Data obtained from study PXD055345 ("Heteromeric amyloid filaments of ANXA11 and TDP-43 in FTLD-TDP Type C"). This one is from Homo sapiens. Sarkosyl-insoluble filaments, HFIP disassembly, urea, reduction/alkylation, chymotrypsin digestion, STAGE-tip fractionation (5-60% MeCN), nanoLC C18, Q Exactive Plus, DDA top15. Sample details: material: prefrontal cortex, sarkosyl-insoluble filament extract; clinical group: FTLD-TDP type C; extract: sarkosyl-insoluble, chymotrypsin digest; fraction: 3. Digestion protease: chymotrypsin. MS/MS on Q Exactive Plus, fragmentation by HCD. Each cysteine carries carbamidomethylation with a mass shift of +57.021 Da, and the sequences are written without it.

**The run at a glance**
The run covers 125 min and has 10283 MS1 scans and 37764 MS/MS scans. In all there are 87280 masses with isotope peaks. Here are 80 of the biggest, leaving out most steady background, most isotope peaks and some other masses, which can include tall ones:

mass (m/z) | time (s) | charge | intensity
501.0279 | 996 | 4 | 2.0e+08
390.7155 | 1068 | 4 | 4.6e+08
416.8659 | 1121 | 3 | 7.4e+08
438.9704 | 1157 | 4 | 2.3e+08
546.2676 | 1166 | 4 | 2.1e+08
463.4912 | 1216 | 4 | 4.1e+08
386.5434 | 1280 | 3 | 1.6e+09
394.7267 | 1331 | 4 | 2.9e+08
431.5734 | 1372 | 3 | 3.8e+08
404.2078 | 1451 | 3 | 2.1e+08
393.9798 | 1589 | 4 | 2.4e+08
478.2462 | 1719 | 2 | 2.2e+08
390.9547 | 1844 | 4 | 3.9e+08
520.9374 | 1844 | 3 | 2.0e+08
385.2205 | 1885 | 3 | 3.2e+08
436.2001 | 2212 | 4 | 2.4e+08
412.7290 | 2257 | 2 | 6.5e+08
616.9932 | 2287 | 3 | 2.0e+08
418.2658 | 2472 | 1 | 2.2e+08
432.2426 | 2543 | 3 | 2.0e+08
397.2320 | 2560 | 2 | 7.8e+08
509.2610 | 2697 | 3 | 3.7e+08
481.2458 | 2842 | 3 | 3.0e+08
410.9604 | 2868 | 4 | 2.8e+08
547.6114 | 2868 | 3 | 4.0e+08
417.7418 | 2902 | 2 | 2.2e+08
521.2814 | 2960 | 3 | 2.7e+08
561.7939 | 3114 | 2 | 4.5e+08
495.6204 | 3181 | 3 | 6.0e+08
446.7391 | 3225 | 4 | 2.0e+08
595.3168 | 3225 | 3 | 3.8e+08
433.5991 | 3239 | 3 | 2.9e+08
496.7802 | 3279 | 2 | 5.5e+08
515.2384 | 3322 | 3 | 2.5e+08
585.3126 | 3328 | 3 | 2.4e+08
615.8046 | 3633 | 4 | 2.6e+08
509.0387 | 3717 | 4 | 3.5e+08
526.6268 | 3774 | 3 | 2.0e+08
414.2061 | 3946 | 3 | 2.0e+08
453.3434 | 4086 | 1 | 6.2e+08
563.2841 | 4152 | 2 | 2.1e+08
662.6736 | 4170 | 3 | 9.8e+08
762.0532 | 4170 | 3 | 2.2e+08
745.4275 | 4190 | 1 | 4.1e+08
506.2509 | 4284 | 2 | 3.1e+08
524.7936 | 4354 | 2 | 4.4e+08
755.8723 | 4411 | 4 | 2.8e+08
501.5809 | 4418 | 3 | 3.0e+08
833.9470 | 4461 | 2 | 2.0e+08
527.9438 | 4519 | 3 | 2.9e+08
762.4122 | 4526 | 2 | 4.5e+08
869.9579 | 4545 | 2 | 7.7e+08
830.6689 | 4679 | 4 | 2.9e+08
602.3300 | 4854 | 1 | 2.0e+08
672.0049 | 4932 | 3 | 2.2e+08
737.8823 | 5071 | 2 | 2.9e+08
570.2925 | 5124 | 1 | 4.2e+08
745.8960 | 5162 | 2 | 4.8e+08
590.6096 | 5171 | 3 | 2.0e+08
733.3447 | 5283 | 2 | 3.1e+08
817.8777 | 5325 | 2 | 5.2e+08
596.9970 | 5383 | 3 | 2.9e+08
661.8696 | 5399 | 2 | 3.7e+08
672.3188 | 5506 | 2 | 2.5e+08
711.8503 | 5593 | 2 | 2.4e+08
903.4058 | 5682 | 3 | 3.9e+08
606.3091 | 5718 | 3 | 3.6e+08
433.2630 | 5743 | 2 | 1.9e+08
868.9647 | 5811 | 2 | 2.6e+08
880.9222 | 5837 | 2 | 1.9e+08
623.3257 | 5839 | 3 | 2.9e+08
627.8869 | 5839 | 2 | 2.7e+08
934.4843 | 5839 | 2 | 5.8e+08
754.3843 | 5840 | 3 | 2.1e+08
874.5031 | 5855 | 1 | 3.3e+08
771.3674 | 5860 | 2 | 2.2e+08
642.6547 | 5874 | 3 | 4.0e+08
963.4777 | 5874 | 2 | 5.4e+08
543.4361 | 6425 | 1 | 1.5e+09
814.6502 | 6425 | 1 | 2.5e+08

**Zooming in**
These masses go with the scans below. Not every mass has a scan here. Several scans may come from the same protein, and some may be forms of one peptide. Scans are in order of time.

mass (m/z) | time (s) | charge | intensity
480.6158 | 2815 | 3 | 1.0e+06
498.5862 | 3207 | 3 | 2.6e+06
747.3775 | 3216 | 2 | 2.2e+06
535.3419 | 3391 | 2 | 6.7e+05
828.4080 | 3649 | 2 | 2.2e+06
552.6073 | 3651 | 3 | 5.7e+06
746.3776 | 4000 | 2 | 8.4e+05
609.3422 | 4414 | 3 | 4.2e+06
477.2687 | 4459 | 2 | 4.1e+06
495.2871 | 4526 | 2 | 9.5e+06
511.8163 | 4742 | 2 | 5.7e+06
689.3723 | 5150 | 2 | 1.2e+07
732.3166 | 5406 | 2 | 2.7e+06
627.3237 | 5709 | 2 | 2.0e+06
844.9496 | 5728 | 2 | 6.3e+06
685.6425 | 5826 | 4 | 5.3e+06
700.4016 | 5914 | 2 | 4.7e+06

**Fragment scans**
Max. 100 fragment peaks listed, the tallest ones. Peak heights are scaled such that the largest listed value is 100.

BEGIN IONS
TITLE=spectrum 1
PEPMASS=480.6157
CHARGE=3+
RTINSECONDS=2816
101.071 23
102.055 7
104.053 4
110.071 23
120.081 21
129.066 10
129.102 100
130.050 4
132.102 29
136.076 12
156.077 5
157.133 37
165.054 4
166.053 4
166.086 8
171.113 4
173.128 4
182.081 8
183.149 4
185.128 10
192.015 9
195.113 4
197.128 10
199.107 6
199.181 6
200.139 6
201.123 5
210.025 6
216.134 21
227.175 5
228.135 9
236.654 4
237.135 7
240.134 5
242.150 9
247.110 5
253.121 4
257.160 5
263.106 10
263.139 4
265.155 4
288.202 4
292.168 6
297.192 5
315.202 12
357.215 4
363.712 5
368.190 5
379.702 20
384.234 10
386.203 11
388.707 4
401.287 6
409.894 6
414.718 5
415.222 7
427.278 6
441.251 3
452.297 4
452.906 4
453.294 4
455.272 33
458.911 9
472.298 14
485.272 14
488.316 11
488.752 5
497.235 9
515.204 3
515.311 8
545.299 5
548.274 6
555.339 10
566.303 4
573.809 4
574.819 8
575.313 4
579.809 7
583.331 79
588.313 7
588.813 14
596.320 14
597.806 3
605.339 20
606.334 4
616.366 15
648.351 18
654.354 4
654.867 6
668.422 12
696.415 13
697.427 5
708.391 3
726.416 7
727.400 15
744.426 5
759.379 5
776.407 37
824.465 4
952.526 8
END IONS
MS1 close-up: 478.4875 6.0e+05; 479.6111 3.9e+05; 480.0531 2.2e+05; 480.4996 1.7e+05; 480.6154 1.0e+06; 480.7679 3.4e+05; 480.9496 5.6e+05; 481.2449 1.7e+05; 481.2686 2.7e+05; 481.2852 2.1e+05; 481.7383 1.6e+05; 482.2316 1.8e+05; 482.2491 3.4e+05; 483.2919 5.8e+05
Assignment: RVAGAQIQGAKEVL
Confidence: 0.99
Assigned peaks:
m/z 132.102: y1
m/z 616.366: y6
m/z 744.426: y7
m/z 384.234: b4
m/z 455.272: b5
m/z 583.331: b6
m/z 292.168: b6++
m/z 696.415: b7
m/z 824.465: b8
m/z 441.251: b9++
m/z 952.526: b10
m/z 605.339: b12++
m/z 654.867: b13++
m/z 726.416: y7-H2O
m/z 727.400: y7-NH3
m/z 363.712: y7-H2O++
m/z 120.081: b2-NH3++
m/z 566.303: b6-NH3
m/z 427.278: a5
m/z 555.339: a6
m/z 668.422: a7
m/z 228.135: int(VAG)
m/z 257.160: int(GAK)
m/z 357.215: int(KEV)
m/z 386.203: int(GAKE)
m/z 101.071: imm(Q)
m/z 102.055: imm(E)

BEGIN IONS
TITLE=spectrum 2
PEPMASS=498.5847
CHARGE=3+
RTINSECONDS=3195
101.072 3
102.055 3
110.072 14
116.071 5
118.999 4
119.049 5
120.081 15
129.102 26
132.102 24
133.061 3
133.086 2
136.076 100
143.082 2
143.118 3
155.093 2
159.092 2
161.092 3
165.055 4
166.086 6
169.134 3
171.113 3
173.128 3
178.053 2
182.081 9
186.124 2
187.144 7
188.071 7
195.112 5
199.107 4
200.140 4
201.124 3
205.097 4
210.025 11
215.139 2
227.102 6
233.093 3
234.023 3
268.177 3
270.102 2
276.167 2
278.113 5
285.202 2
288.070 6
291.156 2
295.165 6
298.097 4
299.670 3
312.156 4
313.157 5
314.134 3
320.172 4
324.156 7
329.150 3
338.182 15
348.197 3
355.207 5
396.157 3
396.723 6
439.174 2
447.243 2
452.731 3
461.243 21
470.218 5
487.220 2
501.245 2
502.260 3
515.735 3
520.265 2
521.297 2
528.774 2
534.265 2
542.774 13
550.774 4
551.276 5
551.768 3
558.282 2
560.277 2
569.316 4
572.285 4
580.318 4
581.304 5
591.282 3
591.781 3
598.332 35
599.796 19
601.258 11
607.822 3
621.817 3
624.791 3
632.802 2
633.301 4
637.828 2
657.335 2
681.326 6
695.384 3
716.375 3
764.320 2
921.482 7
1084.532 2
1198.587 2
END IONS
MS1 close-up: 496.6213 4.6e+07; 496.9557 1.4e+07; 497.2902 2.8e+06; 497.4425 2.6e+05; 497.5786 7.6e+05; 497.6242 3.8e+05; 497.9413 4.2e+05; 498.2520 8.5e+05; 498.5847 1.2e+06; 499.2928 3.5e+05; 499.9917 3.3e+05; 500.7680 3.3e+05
Assignment: KRPTDPPEYNYL isolated at M+1
Confidence: 0.99
Assigned peaks:
m/z 132.102: y1
m/z 295.165: y2
m/z 285.202: b2
m/z 598.332: b5
m/z 299.670: b5++
m/z 695.384: b6
m/z 348.197: b6++
m/z 396.723: b7++
m/z 921.482: b8
m/z 461.243: b8++
m/z 1084.532: b9
m/z 542.774: b9++
m/z 1198.587: b10
m/z 599.796: b10++
m/z 681.326: b11++
m/z 268.177: b2-NH3
m/z 580.318: b5-H2O
m/z 581.304: b5-NH3
m/z 291.156: b5-NH3++
m/z 452.731: b8-NH3++
m/z 534.265: b9-NH3++
m/z 591.282: b10-NH3++
m/z 171.113: int(PT-CO)
m/z 195.112: int(PP)
m/z 199.107: int(PT)
m/z 227.102: int(PE)
m/z 278.113: int(YN)
m/z 314.134: int(PTD)
m/z 324.156: int(PPE)
m/z 355.207: int(RPT)
m/z 487.220: int(PPEY)
m/z 601.258: int(PPEYN)
m/z 102.055: imm(E)
m/z 136.076: imm(Y)
m/z 591.781: b10-NH3++ 13C

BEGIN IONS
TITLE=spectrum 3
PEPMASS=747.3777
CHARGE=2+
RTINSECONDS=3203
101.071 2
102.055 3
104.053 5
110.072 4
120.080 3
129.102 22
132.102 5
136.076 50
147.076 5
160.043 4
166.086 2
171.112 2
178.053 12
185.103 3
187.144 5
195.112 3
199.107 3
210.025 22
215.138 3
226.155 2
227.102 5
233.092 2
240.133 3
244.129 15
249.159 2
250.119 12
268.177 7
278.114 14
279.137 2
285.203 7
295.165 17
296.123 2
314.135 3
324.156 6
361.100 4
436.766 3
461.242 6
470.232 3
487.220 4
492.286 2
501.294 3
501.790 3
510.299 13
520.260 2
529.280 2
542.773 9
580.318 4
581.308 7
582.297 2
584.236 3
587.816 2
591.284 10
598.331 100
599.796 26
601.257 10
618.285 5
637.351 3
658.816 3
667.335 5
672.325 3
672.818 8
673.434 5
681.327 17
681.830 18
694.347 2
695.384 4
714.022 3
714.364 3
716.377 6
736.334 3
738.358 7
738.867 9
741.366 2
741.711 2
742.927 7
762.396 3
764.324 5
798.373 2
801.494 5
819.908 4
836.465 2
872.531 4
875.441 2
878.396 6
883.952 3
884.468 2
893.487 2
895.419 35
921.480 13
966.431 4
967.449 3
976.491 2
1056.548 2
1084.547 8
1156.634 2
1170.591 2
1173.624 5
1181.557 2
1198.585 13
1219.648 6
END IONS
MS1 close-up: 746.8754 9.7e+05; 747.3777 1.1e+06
Assignment: KRPTDPPEYNYL isolated at M+1
Confidence: 0.99
Assigned peaks:
m/z 132.102: y1
m/z 295.165: y2
m/z 798.373: y6
m/z 895.419: y7
m/z 285.203: b2
m/z 598.331: b5
m/z 695.384: b6
m/z 921.480: b8
m/z 461.242: b8++
m/z 1084.547: b9
m/z 542.773: b9++
m/z 1198.585: b10
m/z 599.796: b10++
m/z 681.327: b11++
m/z 878.396: y7-NH3
m/z 268.177: b2-NH3
m/z 580.318: b5-H2O
m/z 581.308: b5-NH3
m/z 1181.557: b10-NH3
m/z 591.284: b10-NH3++
m/z 672.325: b11-H2O++
m/z 672.818: b11-NH3++
m/z 893.487: a8
m/z 1056.548: a9
m/z 1170.591: a10
m/z 738.358: precursor-NH3++
m/z 171.112: int(PT-CO)
m/z 195.112: int(PP)
m/z 199.107: int(PT)
m/z 227.102: int(PE)
m/z 250.119: int(YN-CO)
m/z 278.114: int(YN)
m/z 296.123: int(PTD-H2O)
m/z 314.135: int(PTD)
m/z 324.156: int(PPE)
m/z 487.220: int(PPEY)
m/z 764.324: int(PPEYNY)
m/z 102.055: imm(E)
m/z 136.076: imm(Y)
m/z 681.830: b11++ 13C

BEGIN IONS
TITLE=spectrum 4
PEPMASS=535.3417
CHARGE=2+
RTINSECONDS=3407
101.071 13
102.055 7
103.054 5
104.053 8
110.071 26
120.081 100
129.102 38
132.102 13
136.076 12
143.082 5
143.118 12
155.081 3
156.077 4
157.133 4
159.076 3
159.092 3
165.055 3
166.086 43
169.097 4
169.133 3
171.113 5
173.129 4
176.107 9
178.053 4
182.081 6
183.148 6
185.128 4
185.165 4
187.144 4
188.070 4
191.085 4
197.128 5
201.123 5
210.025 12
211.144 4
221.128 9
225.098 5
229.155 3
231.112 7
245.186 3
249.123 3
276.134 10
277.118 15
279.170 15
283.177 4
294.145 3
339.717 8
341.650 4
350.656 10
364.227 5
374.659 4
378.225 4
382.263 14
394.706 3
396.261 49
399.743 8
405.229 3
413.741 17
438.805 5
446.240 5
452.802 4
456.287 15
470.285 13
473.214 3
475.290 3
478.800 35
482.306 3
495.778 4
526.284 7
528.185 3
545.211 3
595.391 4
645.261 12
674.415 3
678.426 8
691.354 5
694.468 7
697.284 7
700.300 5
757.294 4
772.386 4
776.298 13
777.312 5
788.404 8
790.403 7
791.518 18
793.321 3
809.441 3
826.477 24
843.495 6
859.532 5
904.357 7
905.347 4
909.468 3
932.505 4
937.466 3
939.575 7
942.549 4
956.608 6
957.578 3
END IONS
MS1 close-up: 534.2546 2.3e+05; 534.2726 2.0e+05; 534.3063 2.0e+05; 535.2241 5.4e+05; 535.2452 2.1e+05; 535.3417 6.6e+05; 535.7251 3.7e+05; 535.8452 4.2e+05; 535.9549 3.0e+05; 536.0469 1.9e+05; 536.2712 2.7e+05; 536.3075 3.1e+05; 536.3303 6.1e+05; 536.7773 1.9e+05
Assignment: IPGKKAPVLF
Confidence: 0.99
Assigned peaks:
m/z 166.086: y1
m/z 279.170: y2
m/z 475.290: y4
m/z 859.532: y8
m/z 478.800: y9++
m/z 211.144: b2
m/z 396.261: b4
m/z 595.391: b6
m/z 791.518: b8
m/z 452.802: b9++
m/z 470.285: y9-NH3++
m/z 183.148: a2
m/z 283.177: int(PGK)
m/z 482.306: int(PGKKA)
m/z 120.081: imm(F)

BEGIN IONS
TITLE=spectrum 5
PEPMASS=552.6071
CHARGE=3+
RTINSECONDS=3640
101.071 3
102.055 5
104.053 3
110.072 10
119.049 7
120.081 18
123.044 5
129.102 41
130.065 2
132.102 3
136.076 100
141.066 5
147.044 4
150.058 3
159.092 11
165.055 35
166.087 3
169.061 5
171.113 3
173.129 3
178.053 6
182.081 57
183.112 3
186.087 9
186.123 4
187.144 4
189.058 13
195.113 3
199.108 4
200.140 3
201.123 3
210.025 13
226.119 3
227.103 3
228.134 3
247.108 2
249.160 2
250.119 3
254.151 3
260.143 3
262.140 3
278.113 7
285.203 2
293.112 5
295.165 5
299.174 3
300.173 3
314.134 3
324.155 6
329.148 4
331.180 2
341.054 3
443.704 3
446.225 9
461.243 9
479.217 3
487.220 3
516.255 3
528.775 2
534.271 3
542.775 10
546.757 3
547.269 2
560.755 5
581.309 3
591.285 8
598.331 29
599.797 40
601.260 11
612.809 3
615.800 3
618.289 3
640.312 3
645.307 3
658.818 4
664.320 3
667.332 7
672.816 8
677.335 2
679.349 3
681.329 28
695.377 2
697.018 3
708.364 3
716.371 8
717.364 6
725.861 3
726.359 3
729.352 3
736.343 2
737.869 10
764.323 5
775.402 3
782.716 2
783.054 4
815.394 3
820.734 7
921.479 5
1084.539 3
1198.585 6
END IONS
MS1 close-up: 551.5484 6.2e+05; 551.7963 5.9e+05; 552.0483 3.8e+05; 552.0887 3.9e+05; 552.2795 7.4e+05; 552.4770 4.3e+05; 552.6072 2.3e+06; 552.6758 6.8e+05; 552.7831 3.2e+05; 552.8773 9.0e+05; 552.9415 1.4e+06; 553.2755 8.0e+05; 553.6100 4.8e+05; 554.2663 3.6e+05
Assignment: KRPTDPPEYNYLY
Confidence: 0.99
Assigned peaks:
m/z 182.081: y1
m/z 295.165: y2
m/z 285.203: b2
m/z 598.331: b5
m/z 695.377: b6
m/z 921.479: b8
m/z 461.243: b8++
m/z 1084.539: b9
m/z 542.775: b9++
m/z 1198.585: b10
m/z 599.797: b10++
m/z 681.329: b11++
m/z 737.869: b12++
m/z 581.309: b5-NH3
m/z 591.285: b10-NH3++
m/z 672.816: b11-NH3++
m/z 729.352: b12-NH3++
m/z 171.113: int(PT-CO)
m/z 195.113: int(PP)
m/z 199.108: int(PT)
m/z 227.103: int(PE)
m/z 250.119: int(YN-CO)
m/z 278.113: int(YN)
m/z 293.112: int(EY)
m/z 314.134: int(PTD)
m/z 324.155: int(PPE)
m/z 487.220: int(PPEY)
m/z 601.260: int(PPEYN)
m/z 764.323: int(PPEYNY)
m/z 102.055: imm(E)
m/z 136.076: imm(Y)

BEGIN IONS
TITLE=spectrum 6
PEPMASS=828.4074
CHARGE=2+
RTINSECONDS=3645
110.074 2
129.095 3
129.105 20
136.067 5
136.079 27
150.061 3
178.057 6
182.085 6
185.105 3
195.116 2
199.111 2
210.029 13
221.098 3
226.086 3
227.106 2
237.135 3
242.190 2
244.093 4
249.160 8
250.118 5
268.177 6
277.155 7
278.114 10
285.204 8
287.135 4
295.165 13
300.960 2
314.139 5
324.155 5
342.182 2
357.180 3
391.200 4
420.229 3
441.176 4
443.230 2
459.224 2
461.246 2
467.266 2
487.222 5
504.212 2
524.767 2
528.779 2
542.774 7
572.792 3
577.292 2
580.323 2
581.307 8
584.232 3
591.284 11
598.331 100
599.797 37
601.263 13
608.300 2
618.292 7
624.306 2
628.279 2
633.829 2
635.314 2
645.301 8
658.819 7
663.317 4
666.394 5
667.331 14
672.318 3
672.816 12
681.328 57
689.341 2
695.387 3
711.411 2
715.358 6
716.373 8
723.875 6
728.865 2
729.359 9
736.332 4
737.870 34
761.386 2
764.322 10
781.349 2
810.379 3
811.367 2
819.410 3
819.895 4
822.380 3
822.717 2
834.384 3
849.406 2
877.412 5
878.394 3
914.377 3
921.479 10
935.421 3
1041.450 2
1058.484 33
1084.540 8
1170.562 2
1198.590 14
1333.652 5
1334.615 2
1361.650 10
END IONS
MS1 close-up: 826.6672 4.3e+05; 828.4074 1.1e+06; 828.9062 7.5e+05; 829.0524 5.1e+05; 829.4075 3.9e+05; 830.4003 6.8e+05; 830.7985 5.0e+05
The same neutral mass as scan 5, in a different charge state and at about the same time. Shared peaks include scan 5's b8++, b9, b9++, b10, b10++, b11++, b12++ and y2.
Assignment: KRPTDPPEYNYLY
Confidence: 0.99
Assigned peaks:
m/z 295.165: y2
m/z 1058.484: y8
m/z 285.204: b2
m/z 598.331: b5
m/z 695.387: b6
m/z 921.479: b8
m/z 461.246: b8++
m/z 1084.540: b9
m/z 542.774: b9++
m/z 1198.590: b10
m/z 599.797: b10++
m/z 1361.650: b11
m/z 681.328: b11++
m/z 737.870: b12++
m/z 277.155: y2-H2O
m/z 1041.450: y8-NH3
m/z 268.177: b2-NH3
m/z 580.323: b5-H2O
m/z 581.307: b5-NH3
m/z 591.284: b10-NH3++
m/z 672.318: b11-H2O++
m/z 672.816: b11-NH3++
m/z 728.865: b12-H2O++
m/z 729.359: b12-NH3++
m/z 1333.652: a11
m/z 819.410: precursor-H2O++
m/z 819.895: precursor-NH3++
m/z 250.118: int(YN-CO)
m/z 278.114: int(YN)
m/z 324.155: int(PPE)
m/z 391.200: int(NYL)
m/z 441.176: int(YNY)
m/z 487.222: int(PPEY)
m/z 504.212: int(PEYN)
m/z 601.263: int(PPEYN)
m/z 764.322: int(PPEYNY)

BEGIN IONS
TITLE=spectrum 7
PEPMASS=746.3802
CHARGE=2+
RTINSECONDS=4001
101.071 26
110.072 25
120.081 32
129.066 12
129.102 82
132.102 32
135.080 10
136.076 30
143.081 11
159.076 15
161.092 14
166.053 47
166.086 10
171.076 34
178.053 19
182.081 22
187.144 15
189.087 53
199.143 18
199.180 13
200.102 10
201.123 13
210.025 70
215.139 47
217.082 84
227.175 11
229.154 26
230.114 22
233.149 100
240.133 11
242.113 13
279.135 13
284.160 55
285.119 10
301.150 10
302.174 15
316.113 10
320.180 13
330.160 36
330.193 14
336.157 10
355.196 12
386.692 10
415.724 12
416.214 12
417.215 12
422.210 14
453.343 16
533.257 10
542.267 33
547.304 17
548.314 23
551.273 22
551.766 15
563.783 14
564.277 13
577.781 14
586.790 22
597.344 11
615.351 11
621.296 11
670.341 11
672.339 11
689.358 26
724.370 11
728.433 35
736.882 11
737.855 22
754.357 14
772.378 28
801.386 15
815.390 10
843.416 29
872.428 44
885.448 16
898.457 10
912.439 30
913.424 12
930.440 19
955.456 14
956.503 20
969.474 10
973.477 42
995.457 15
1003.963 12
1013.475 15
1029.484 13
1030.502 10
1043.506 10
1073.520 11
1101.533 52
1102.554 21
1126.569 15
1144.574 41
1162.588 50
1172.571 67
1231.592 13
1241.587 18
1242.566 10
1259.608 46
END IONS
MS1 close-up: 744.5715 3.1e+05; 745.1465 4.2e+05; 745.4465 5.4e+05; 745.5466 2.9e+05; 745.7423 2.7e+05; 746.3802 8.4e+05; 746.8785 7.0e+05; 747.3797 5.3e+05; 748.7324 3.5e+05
Assignment: TDLPSRMATQASTL
Confidence: 0.99
Assigned peaks:
m/z 132.102: y1
m/z 233.149: y2
m/z 320.180: y3
m/z 1162.588: y11
m/z 217.082: b2
m/z 801.386: b7
m/z 872.428: b8
m/z 973.477: b9
m/z 1101.533: b10
m/z 551.273: b10++
m/z 1172.571: b11
m/z 586.790: b11++
m/z 1259.608: b12
m/z 215.139: y2-H2O
m/z 1144.574: y11-H2O
m/z 955.456: b9-H2O
m/z 542.267: b10-H2O++
m/z 577.781: b11-H2O++
m/z 1241.587: b12-H2O
m/z 1242.566: b12-NH3
m/z 621.296: b12-H2O++
m/z 189.087: a2
m/z 302.174: a3
m/z 159.076: int(AS)
m/z 200.102: int(QA)
m/z 230.114: int(TQ)
m/z 301.150: int(ATQ)
m/z 101.071: imm(Q)

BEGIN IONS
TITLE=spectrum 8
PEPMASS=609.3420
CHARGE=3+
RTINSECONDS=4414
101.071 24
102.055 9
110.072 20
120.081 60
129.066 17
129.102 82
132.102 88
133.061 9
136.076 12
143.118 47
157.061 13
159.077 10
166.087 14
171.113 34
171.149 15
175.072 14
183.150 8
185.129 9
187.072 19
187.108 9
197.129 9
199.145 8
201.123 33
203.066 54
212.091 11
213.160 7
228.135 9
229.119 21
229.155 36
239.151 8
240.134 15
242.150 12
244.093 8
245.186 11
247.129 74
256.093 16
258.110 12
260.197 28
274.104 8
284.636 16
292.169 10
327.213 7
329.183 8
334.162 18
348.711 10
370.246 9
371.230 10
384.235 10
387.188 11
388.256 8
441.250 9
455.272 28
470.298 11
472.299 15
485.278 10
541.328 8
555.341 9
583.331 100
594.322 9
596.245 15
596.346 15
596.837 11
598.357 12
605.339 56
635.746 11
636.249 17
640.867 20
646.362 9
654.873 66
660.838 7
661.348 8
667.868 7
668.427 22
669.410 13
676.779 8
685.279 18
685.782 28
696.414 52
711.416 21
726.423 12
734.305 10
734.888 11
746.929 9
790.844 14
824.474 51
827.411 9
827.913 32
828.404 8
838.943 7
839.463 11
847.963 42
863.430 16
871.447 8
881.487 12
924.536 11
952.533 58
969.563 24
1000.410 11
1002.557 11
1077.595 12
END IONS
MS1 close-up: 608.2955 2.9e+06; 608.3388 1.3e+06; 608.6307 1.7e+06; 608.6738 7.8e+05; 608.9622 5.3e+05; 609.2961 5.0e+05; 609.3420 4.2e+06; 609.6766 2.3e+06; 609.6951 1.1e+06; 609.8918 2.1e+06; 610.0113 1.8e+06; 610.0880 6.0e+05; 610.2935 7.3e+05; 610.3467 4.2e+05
Against scan 1, this peptide measures about 386.18 Da heavier. Shared peaks include scan 1's b6++, b7, b8, b9++, b10, b12++, b13++ and y1.
Assignment: RVAGAQIQGAKEVLASDL
Confidence: 0.99
Assigned peaks:
m/z 132.102: y1
m/z 247.129: y2
m/z 334.162: y3
m/z 327.213: b3
m/z 384.235: b4
m/z 455.272: b5
m/z 583.331: b6
m/z 292.169: b6++
m/z 696.414: b7
m/z 348.711: b7++
m/z 824.474: b8
m/z 881.487: b9
m/z 441.250: b9++
m/z 952.533: b10
m/z 605.339: b12++
m/z 654.873: b13++
m/z 711.416: b14++
m/z 746.929: b15++
m/z 847.963: b17++
m/z 229.119: y2-H2O
m/z 387.188: y4-H2O
m/z 239.151: b2-NH3
m/z 120.081: b2-NH3++
m/z 646.362: b13-NH3++
m/z 924.536: a10
m/z 129.066: int(AG)
m/z 143.118: int(VA-CO)
m/z 159.077: int(AS)
m/z 171.113: int(VA)
m/z 175.072: int(SD-CO)
m/z 185.129: int(LA)
m/z 203.066: int(SD)
m/z 213.160: int(VL)
m/z 228.135: int(VAG)
m/z 242.150: int(QI)
m/z 256.093: int(ASD-H2O)
m/z 274.104: int(ASD)
m/z 329.183: int(AKE)
m/z 371.230: int(VLAS)
m/z 470.298: int(KEVL)
m/z 101.071: imm(Q)
m/z 102.055: imm(E)

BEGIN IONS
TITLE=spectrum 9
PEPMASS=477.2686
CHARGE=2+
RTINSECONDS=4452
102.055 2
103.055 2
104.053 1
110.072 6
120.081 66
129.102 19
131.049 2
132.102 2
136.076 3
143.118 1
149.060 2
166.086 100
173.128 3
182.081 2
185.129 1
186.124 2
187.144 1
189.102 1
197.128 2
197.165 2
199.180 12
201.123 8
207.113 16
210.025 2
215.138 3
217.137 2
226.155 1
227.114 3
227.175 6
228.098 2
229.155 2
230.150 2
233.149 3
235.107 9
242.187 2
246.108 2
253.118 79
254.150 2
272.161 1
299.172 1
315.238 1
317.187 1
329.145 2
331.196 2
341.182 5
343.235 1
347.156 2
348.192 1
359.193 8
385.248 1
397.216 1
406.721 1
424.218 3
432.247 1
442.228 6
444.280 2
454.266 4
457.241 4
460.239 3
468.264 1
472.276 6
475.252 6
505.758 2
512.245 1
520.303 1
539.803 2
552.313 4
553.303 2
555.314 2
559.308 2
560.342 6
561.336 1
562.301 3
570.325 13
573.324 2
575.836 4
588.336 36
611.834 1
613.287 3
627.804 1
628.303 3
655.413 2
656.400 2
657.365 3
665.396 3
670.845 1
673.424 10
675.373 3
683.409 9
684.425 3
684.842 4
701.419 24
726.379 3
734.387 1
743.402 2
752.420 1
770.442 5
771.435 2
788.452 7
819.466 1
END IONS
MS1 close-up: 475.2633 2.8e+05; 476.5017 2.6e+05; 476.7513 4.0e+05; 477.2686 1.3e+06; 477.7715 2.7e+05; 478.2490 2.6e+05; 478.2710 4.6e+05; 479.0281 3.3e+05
Assignment: KTSGTLISF
Confidence: 0.98
Assigned peaks:
m/z 166.086: y1
m/z 253.118: y2
m/z 230.150: b2
m/z 475.252: b5
m/z 588.336: b6
m/z 701.419: b7
m/z 788.452: b8
m/z 235.107: y2-H2O
m/z 348.192: y3-H2O
m/z 299.172: b3-H2O
m/z 457.241: b5-H2O
m/z 570.325: b6-H2O
m/z 683.409: b7-H2O
m/z 770.442: b8-H2O
m/z 560.342: a6
m/z 673.424: a7
m/z 468.264: precursor-H2O++
m/z 173.128: int(IS-CO)
m/z 187.144: int(TL-CO)
m/z 197.128: int(TL-H2O)
m/z 199.180: int(LI-CO)
m/z 201.123: int(IS)
m/z 215.138: int(TL)
m/z 227.175: int(LI)
m/z 228.098: int(TSG-H2O)
m/z 246.108: int(TSG)
m/z 254.150: int(GTL-H2O)
m/z 272.161: int(GTL)
m/z 347.156: int(TSGT)
m/z 359.193: int(SGTL)
m/z 120.081: imm(F)

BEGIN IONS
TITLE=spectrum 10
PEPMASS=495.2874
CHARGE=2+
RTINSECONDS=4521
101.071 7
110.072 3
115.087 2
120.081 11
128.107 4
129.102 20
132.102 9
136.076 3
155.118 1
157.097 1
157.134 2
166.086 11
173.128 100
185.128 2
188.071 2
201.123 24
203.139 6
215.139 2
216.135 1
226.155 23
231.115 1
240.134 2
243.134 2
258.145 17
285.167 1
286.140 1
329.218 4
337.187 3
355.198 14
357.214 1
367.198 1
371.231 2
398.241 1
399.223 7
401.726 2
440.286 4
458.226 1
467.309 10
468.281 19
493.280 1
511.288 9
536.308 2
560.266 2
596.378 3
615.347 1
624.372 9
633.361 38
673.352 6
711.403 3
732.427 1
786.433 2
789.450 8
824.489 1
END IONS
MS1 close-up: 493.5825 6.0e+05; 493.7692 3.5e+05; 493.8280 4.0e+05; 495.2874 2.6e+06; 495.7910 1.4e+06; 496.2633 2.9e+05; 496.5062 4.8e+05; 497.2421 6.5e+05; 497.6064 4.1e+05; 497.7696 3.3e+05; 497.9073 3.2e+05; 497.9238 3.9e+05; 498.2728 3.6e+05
Assignment: TVGVPKEIF
Confidence: 0.99
Assigned peaks:
m/z 166.086: y1
m/z 536.308: y4
m/z 633.361: y5
m/z 732.427: y6
m/z 789.450: y7
m/z 201.123: b2
m/z 258.145: b3
m/z 357.214: b4
m/z 711.403: b7
m/z 824.489: b8
m/z 615.347: y5-H2O
m/z 240.134: b3-H2O
m/z 173.128: a2
m/z 329.218: a4
m/z 129.102: int(VG-CO)
m/z 157.097: int(VG)
m/z 215.139: int(EI-CO)
m/z 226.155: int(PK)
m/z 243.134: int(EI)
m/z 337.187: int(PKE-H2O)
m/z 355.198: int(PKE)
m/z 371.231: int(KEI)
m/z 468.281: int(PKEI)
m/z 120.081: imm(F)

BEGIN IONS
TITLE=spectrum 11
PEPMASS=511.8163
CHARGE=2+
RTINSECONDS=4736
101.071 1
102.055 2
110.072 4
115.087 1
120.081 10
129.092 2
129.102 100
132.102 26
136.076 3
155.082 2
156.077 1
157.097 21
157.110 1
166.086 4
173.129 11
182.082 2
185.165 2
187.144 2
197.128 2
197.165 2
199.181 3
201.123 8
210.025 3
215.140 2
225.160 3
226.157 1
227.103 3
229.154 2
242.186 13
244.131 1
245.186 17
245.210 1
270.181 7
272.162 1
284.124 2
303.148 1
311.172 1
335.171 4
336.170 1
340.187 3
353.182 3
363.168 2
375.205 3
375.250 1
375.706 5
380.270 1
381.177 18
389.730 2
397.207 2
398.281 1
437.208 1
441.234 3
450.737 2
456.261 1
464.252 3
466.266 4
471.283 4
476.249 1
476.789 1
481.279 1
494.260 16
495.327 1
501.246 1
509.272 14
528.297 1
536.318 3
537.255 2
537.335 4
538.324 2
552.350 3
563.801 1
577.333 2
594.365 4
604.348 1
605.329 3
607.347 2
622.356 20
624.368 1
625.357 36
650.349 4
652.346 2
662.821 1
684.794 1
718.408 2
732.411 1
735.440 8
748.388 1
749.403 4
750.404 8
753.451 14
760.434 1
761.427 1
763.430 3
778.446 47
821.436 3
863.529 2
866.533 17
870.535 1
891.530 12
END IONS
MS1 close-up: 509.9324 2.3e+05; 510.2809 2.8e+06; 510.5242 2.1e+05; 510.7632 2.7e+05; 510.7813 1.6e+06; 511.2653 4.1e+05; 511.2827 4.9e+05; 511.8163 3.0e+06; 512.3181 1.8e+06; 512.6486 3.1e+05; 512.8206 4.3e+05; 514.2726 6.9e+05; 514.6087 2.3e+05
Assignment: GVLKPGPELL
Confidence: 0.99
Assigned peaks:
m/z 132.102: y1
m/z 245.186: y2
m/z 471.283: y4
m/z 625.357: y6
m/z 753.451: y7
m/z 866.533: y8
m/z 157.097: b2
m/z 270.181: b3
m/z 398.281: b4
m/z 495.327: b5
m/z 552.350: b6
m/z 778.446: b8
m/z 389.730: b8++
m/z 891.530: b9
m/z 607.347: y6-H2O
m/z 735.440: y7-H2O
m/z 380.270: b4-H2O
m/z 760.434: b8-H2O
m/z 761.427: b8-NH3
m/z 129.102: a2
m/z 242.186: a3
m/z 863.529: a9
m/z 155.082: int(PG)
m/z 226.157: int(KP)
m/z 227.103: int(PE)
m/z 284.124: int(GPE)
m/z 340.187: int(PEL)
m/z 381.177: int(PGPE)
m/z 397.207: int(GPEL)
m/z 494.260: int(PGPEL)
m/z 102.055: imm(E)

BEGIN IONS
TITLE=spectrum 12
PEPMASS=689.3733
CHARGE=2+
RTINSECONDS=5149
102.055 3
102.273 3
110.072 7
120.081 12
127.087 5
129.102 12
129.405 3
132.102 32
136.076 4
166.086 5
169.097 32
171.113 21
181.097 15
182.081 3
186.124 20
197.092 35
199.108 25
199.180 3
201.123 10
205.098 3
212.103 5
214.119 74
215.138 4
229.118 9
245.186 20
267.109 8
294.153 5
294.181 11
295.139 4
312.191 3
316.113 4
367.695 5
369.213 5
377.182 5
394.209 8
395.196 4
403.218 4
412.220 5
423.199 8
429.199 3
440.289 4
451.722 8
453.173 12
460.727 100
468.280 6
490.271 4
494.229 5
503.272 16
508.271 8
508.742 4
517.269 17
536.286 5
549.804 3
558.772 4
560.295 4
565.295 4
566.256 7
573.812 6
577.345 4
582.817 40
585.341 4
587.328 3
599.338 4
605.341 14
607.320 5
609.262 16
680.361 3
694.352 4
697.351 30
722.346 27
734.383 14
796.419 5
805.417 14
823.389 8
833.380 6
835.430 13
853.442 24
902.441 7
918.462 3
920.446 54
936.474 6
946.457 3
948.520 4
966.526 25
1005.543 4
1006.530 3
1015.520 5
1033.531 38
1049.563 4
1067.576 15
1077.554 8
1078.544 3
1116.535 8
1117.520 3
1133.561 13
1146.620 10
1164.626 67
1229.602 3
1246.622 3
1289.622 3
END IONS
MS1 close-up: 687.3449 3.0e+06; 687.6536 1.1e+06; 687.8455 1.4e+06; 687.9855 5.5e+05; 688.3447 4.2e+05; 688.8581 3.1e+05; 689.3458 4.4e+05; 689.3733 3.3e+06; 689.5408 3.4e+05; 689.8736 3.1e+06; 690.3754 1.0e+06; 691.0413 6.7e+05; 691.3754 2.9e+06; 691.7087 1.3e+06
Assignment: VNPTLGVHEADLL
Confidence: 0.99
Assigned peaks:
m/z 132.102: y1
m/z 245.186: y2
m/z 560.295: y5
m/z 697.351: y6
m/z 796.419: y7
m/z 853.442: y8
m/z 966.526: y9
m/z 1067.576: y10
m/z 1164.626: y11
m/z 582.817: y11++
m/z 214.119: b2
m/z 412.220: b4
m/z 1133.561: b11
m/z 835.430: y8-H2O
m/z 948.520: y9-H2O
m/z 1049.563: y10-H2O
m/z 1146.620: y11-H2O
m/z 573.812: y11-H2O++
m/z 197.092: b2-NH3
m/z 394.209: b4-H2O
m/z 395.196: b4-NH3
m/z 565.295: b6-NH3
m/z 1116.535: b11-NH3
m/z 558.772: b11-NH3++
m/z 186.124: a2
m/z 680.361: precursor-H2O++
m/z 171.113: int(LG)
m/z 181.097: int(PT-H2O)
m/z 199.108: int(PT)
m/z 201.123: int(DL-CO)
m/z 212.103: int(NP)
m/z 215.138: int(TL)
m/z 229.118: int(DL)
m/z 267.109: int(HE)
m/z 294.181: int(PTL-H2O)
m/z 312.191: int(PTL)
m/z 316.113: int(EAD)
m/z 369.213: int(PTLG)
m/z 423.199: int(GVHE)
m/z 429.199: int(EADL)
m/z 453.173: int(HEAD)
m/z 468.280: int(PTLGV)
m/z 605.341: int(PTLGVH)
m/z 102.055: imm(E)
m/z 110.072: imm(H)

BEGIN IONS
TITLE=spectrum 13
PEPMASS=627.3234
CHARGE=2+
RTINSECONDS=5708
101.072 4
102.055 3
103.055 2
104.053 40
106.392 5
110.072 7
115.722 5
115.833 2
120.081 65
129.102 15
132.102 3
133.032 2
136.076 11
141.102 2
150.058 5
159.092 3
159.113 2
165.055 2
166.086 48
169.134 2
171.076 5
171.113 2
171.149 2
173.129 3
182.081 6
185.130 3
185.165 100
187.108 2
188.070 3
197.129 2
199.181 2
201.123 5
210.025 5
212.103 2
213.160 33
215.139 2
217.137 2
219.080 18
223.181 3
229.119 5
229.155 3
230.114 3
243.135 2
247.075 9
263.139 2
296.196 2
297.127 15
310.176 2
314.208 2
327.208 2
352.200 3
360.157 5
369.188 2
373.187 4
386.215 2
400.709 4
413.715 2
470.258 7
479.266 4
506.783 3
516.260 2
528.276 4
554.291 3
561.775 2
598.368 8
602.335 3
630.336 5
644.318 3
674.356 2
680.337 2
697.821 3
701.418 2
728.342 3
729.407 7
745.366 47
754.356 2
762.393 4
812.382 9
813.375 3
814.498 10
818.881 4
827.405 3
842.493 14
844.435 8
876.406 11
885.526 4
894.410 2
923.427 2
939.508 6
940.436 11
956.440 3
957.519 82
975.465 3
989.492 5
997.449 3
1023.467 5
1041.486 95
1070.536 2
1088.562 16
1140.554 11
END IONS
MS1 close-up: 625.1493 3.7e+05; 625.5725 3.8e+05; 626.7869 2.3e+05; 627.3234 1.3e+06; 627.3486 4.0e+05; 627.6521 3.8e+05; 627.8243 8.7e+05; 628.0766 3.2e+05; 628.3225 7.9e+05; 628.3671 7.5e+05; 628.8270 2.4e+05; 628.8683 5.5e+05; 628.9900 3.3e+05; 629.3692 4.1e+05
Assignment: LVTQRMLDMF
Confidence: 0.99
Assigned peaks:
m/z 166.086: y1
m/z 297.127: y2
m/z 812.382: y6
m/z 940.436: y7
m/z 1041.486: y8
m/z 1140.554: y9
m/z 213.160: b2
m/z 314.208: b3
m/z 598.368: b5
m/z 729.407: b6
m/z 842.493: b7
m/z 957.519: b8
m/z 479.266: b8++
m/z 1088.562: b9
m/z 1023.467: y8-H2O
m/z 561.775: y9-H2O++
m/z 296.196: b3-H2O
m/z 939.508: b8-H2O
m/z 470.258: b8-H2O++
m/z 185.165: a2
m/z 701.418: a6
m/z 814.498: a7
m/z 173.129: int(VT-CO)
m/z 201.123: int(VT)
m/z 212.103: int(TQ-H2O)
m/z 219.080: int(DM-CO)
m/z 229.119: int(LD)
m/z 230.114: int(TQ)
m/z 247.075: int(DM)
m/z 360.157: int(MLD)
m/z 386.215: int(TQR)
m/z 516.260: int(RMLD)
m/z 101.072: imm(Q)
m/z 104.053: imm(M)
m/z 120.081: imm(F)

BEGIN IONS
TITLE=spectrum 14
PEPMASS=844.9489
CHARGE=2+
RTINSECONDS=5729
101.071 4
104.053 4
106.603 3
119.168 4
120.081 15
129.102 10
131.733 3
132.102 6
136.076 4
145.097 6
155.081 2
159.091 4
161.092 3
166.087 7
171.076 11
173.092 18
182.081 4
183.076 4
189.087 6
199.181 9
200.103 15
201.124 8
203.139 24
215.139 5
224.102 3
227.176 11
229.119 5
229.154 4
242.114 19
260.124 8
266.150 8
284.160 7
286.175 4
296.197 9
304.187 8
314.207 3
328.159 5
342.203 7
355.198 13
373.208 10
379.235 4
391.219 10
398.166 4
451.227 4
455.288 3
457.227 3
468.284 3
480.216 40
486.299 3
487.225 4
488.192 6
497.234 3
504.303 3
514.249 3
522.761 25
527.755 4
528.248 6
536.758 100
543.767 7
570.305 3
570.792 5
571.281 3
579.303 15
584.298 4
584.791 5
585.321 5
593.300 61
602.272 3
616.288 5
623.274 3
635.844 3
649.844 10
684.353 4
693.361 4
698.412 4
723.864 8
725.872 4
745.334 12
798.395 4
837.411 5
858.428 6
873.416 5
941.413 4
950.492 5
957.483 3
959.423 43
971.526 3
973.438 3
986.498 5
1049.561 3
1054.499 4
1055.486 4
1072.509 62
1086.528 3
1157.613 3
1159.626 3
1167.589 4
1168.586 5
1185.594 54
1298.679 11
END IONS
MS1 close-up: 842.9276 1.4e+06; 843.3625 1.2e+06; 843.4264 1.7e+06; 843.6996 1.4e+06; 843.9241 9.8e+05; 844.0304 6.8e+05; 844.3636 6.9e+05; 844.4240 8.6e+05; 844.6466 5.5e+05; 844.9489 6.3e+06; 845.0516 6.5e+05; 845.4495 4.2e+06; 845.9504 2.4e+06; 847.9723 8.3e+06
Assignment: AQQCKEVDILISTAL
Confidence: 0.99
Assigned peaks:
m/z 132.102: y1
m/z 203.139: y2
m/z 304.187: y3
m/z 391.219: y4
m/z 504.303: y5
m/z 200.103: b2
m/z 328.159: b3
m/z 488.192: b4
m/z 616.288: b5
m/z 745.334: b6
m/z 959.423: b8
m/z 480.216: b8++
m/z 1072.509: b9
m/z 536.758: b9++
m/z 1185.594: b10
m/z 593.300: b10++
m/z 1298.679: b11
m/z 649.844: b11++
m/z 693.361: b12++
m/z 286.175: y3-H2O
m/z 373.208: y4-H2O
m/z 183.076: b2-NH3
m/z 941.413: b8-H2O
m/z 1054.499: b9-H2O
m/z 1055.486: b9-NH3
m/z 527.755: b9-H2O++
m/z 528.248: b9-NH3++
m/z 1167.589: b10-H2O
m/z 584.298: b10-H2O++
m/z 584.791: b10-NH3++
m/z 684.353: b12-H2O++
m/z 145.097: int(TA-CO)
m/z 155.081: int(TA-H2O)
m/z 161.092: int(ST-CO)
m/z 171.076: int(ST-H2O)
m/z 173.092: int(TA)
m/z 189.087: int(ST)
m/z 199.181: int(IL-CO)
m/z 201.124: int(IS)
m/z 227.176: int(IL)
m/z 229.119: int(EV)
m/z 242.114: int(STA-H2O)
m/z 260.124: int(STA)
m/z 296.197: int(LIS-H2O)
m/z 314.207: int(LIS)
m/z 342.203: int(DIL)
m/z 455.288: int(DILI)
m/z 457.227: int(EVDI)
m/z 101.071: imm(Q)
m/z 1168.586: b10-H2O 13C

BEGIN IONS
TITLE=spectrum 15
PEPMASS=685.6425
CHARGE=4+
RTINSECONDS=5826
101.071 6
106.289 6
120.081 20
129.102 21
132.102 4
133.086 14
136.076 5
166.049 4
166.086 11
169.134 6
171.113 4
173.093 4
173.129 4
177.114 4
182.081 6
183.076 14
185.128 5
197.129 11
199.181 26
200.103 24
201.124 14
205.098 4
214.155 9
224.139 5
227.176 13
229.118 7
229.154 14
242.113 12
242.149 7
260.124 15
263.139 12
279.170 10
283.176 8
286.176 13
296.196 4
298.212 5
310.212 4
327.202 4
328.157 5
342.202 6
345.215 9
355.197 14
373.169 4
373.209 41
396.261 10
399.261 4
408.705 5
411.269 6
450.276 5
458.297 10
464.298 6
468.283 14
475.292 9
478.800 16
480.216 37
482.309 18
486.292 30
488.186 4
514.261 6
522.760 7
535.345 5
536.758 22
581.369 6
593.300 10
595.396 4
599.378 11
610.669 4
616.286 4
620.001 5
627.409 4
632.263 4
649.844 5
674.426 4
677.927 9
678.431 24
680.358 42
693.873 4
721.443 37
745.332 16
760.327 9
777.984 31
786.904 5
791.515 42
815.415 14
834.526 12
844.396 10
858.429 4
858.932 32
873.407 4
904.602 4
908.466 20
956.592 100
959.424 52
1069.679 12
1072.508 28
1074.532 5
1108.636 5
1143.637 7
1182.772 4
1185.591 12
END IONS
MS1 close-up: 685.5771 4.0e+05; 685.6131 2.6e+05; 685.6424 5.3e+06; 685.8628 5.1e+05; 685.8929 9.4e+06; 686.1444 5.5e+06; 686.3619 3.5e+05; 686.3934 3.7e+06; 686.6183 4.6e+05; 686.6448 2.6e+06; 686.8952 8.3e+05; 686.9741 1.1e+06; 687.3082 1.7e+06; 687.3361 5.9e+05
Relative to scan 14, this peptide measures about 1050.66 Da heavier. Shared peaks include that scan's b6, b8, b8++, b9, b9++, b10, b10++ and b11++.
Assignment: AQQCKEVDILISTALIPGKKAPVLF
Confidence: 0.99
Assigned peaks:
m/z 166.086: y1
m/z 279.170: y2
m/z 475.292: y4
m/z 674.426: y6
m/z 956.592: y9
m/z 478.800: y9++
m/z 1069.679: y10
m/z 535.345: y10++
m/z 677.927: y13++
m/z 721.443: y14++
m/z 777.984: y15++
m/z 834.526: y16++
m/z 200.103: b2
m/z 616.286: b5
m/z 745.332: b6
m/z 373.169: b6++
m/z 844.396: b7
m/z 959.424: b8
m/z 480.216: b8++
m/z 1072.508: b9
m/z 536.758: b9++
m/z 1185.591: b10
m/z 593.300: b10++
m/z 649.844: b11++
m/z 183.076: b2-NH3
m/z 169.134: int(PV-CO)
m/z 173.093: int(TA)
m/z 173.129: int(IS-CO)
m/z 185.128: int(AL)
m/z 197.129: int(PV)
m/z 199.181: int(IL-CO)
m/z 201.124: int(IS)
m/z 227.176: int(IL)
m/z 229.118: int(EV)
m/z 242.113: int(STA-H2O)
m/z 260.124: int(STA)
m/z 283.176: int(PGK)
m/z 286.176: int(TAL)
m/z 298.212: int(ALI)
m/z 310.212: int(PVL)
m/z 342.202: int(DIL)
m/z 373.209: int(ISTA)
m/z 396.261: int(IPGK)
m/z 399.261: int(TALI)
m/z 411.269: int(PGKK)
m/z 482.309: int(PGKKA)
m/z 101.071: imm(Q)
m/z 120.081: imm(F)

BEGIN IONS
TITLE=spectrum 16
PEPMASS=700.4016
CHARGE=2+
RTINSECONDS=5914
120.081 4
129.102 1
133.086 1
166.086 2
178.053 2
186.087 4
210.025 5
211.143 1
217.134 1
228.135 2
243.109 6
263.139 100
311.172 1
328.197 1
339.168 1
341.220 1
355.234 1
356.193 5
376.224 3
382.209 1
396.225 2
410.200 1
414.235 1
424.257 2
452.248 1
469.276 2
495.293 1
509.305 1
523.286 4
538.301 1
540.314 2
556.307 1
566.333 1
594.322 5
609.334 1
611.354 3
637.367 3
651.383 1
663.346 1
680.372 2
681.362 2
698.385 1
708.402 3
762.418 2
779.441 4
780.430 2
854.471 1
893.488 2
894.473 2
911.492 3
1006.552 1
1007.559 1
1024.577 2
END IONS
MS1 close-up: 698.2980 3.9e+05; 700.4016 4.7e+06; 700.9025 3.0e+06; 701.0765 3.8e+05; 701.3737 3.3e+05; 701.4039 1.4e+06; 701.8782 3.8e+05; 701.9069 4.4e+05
Assignment: NAGLLAASVGGIIPF
Confidence: 0.99
Assigned peaks:
m/z 166.086: y1
m/z 263.139: y2
m/z 376.224: y3
m/z 186.087: b2
m/z 243.109: b3
m/z 356.193: b4
m/z 469.276: b5
m/z 540.314: b6
m/z 611.354: b7
m/z 698.385: b8
m/z 854.471: b10
m/z 911.492: b11
m/z 1024.577: b12
m/z 339.168: b4-NH3
m/z 452.248: b5-NH3
m/z 523.286: b6-NH3
m/z 594.322: b7-NH3
m/z 680.372: b8-H2O
m/z 681.362: b8-NH3
m/z 779.441: b9-H2O
m/z 780.430: b9-NH3
m/z 893.488: b11-H2O
m/z 894.473: b11-NH3
m/z 1007.559: b12-NH3
m/z 328.197: a4
m/z 211.143: int(IP)
m/z 228.135: int(GGI)
m/z 341.220: int(GGII)
m/z 355.234: int(AGLL)
m/z 120.081: imm(F)

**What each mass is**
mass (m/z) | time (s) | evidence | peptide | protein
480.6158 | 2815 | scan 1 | RVAGAQIQGAKEVL | NNT
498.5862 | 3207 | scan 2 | KRPTDPPEYNYL isolated at M+1 | NNT
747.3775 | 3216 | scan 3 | KRPTDPPEYNYL isolated at M+1 | NNT
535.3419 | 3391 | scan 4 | IPGKKAPVLF | NNT
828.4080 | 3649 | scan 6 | KRPTDPPEYNYLY | NNT
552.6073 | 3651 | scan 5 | KRPTDPPEYNYLY | NNT
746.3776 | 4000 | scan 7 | TDLPSRMATQASTL | NNT
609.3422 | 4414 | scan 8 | RVAGAQIQGAKEVLASDL | NNT
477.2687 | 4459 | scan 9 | KTSGTLISF | NNT
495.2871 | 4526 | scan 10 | TVGVPKEIF | NNT
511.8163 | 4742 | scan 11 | GVLKPGPELL | NNT
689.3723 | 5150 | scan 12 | VNPTLGVHEADLL | NNT
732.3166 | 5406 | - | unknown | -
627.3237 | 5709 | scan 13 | LVTQRMLDMF | NNT
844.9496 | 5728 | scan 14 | AQQCKEVDILISTAL | NNT
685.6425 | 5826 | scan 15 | AQQCKEVDILISTALIPGKKAPVLF | NNT
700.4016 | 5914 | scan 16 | NAGLLAASVGGIIPF | NNT

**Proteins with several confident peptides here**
- Scans 1, 2, 3, 4, 5, 6, 7, 8, 9, 10, 11, 12, 13, 14, 15 and 16: 14 peptides of NAD(P) transhydrogenase, mitochondrial (NNT, Q13423). These scans cover residues 58-66, 107-124, 133-154, 305-329, 374-387, 576-598, 664-673 and 781-795 of its 1086 residues.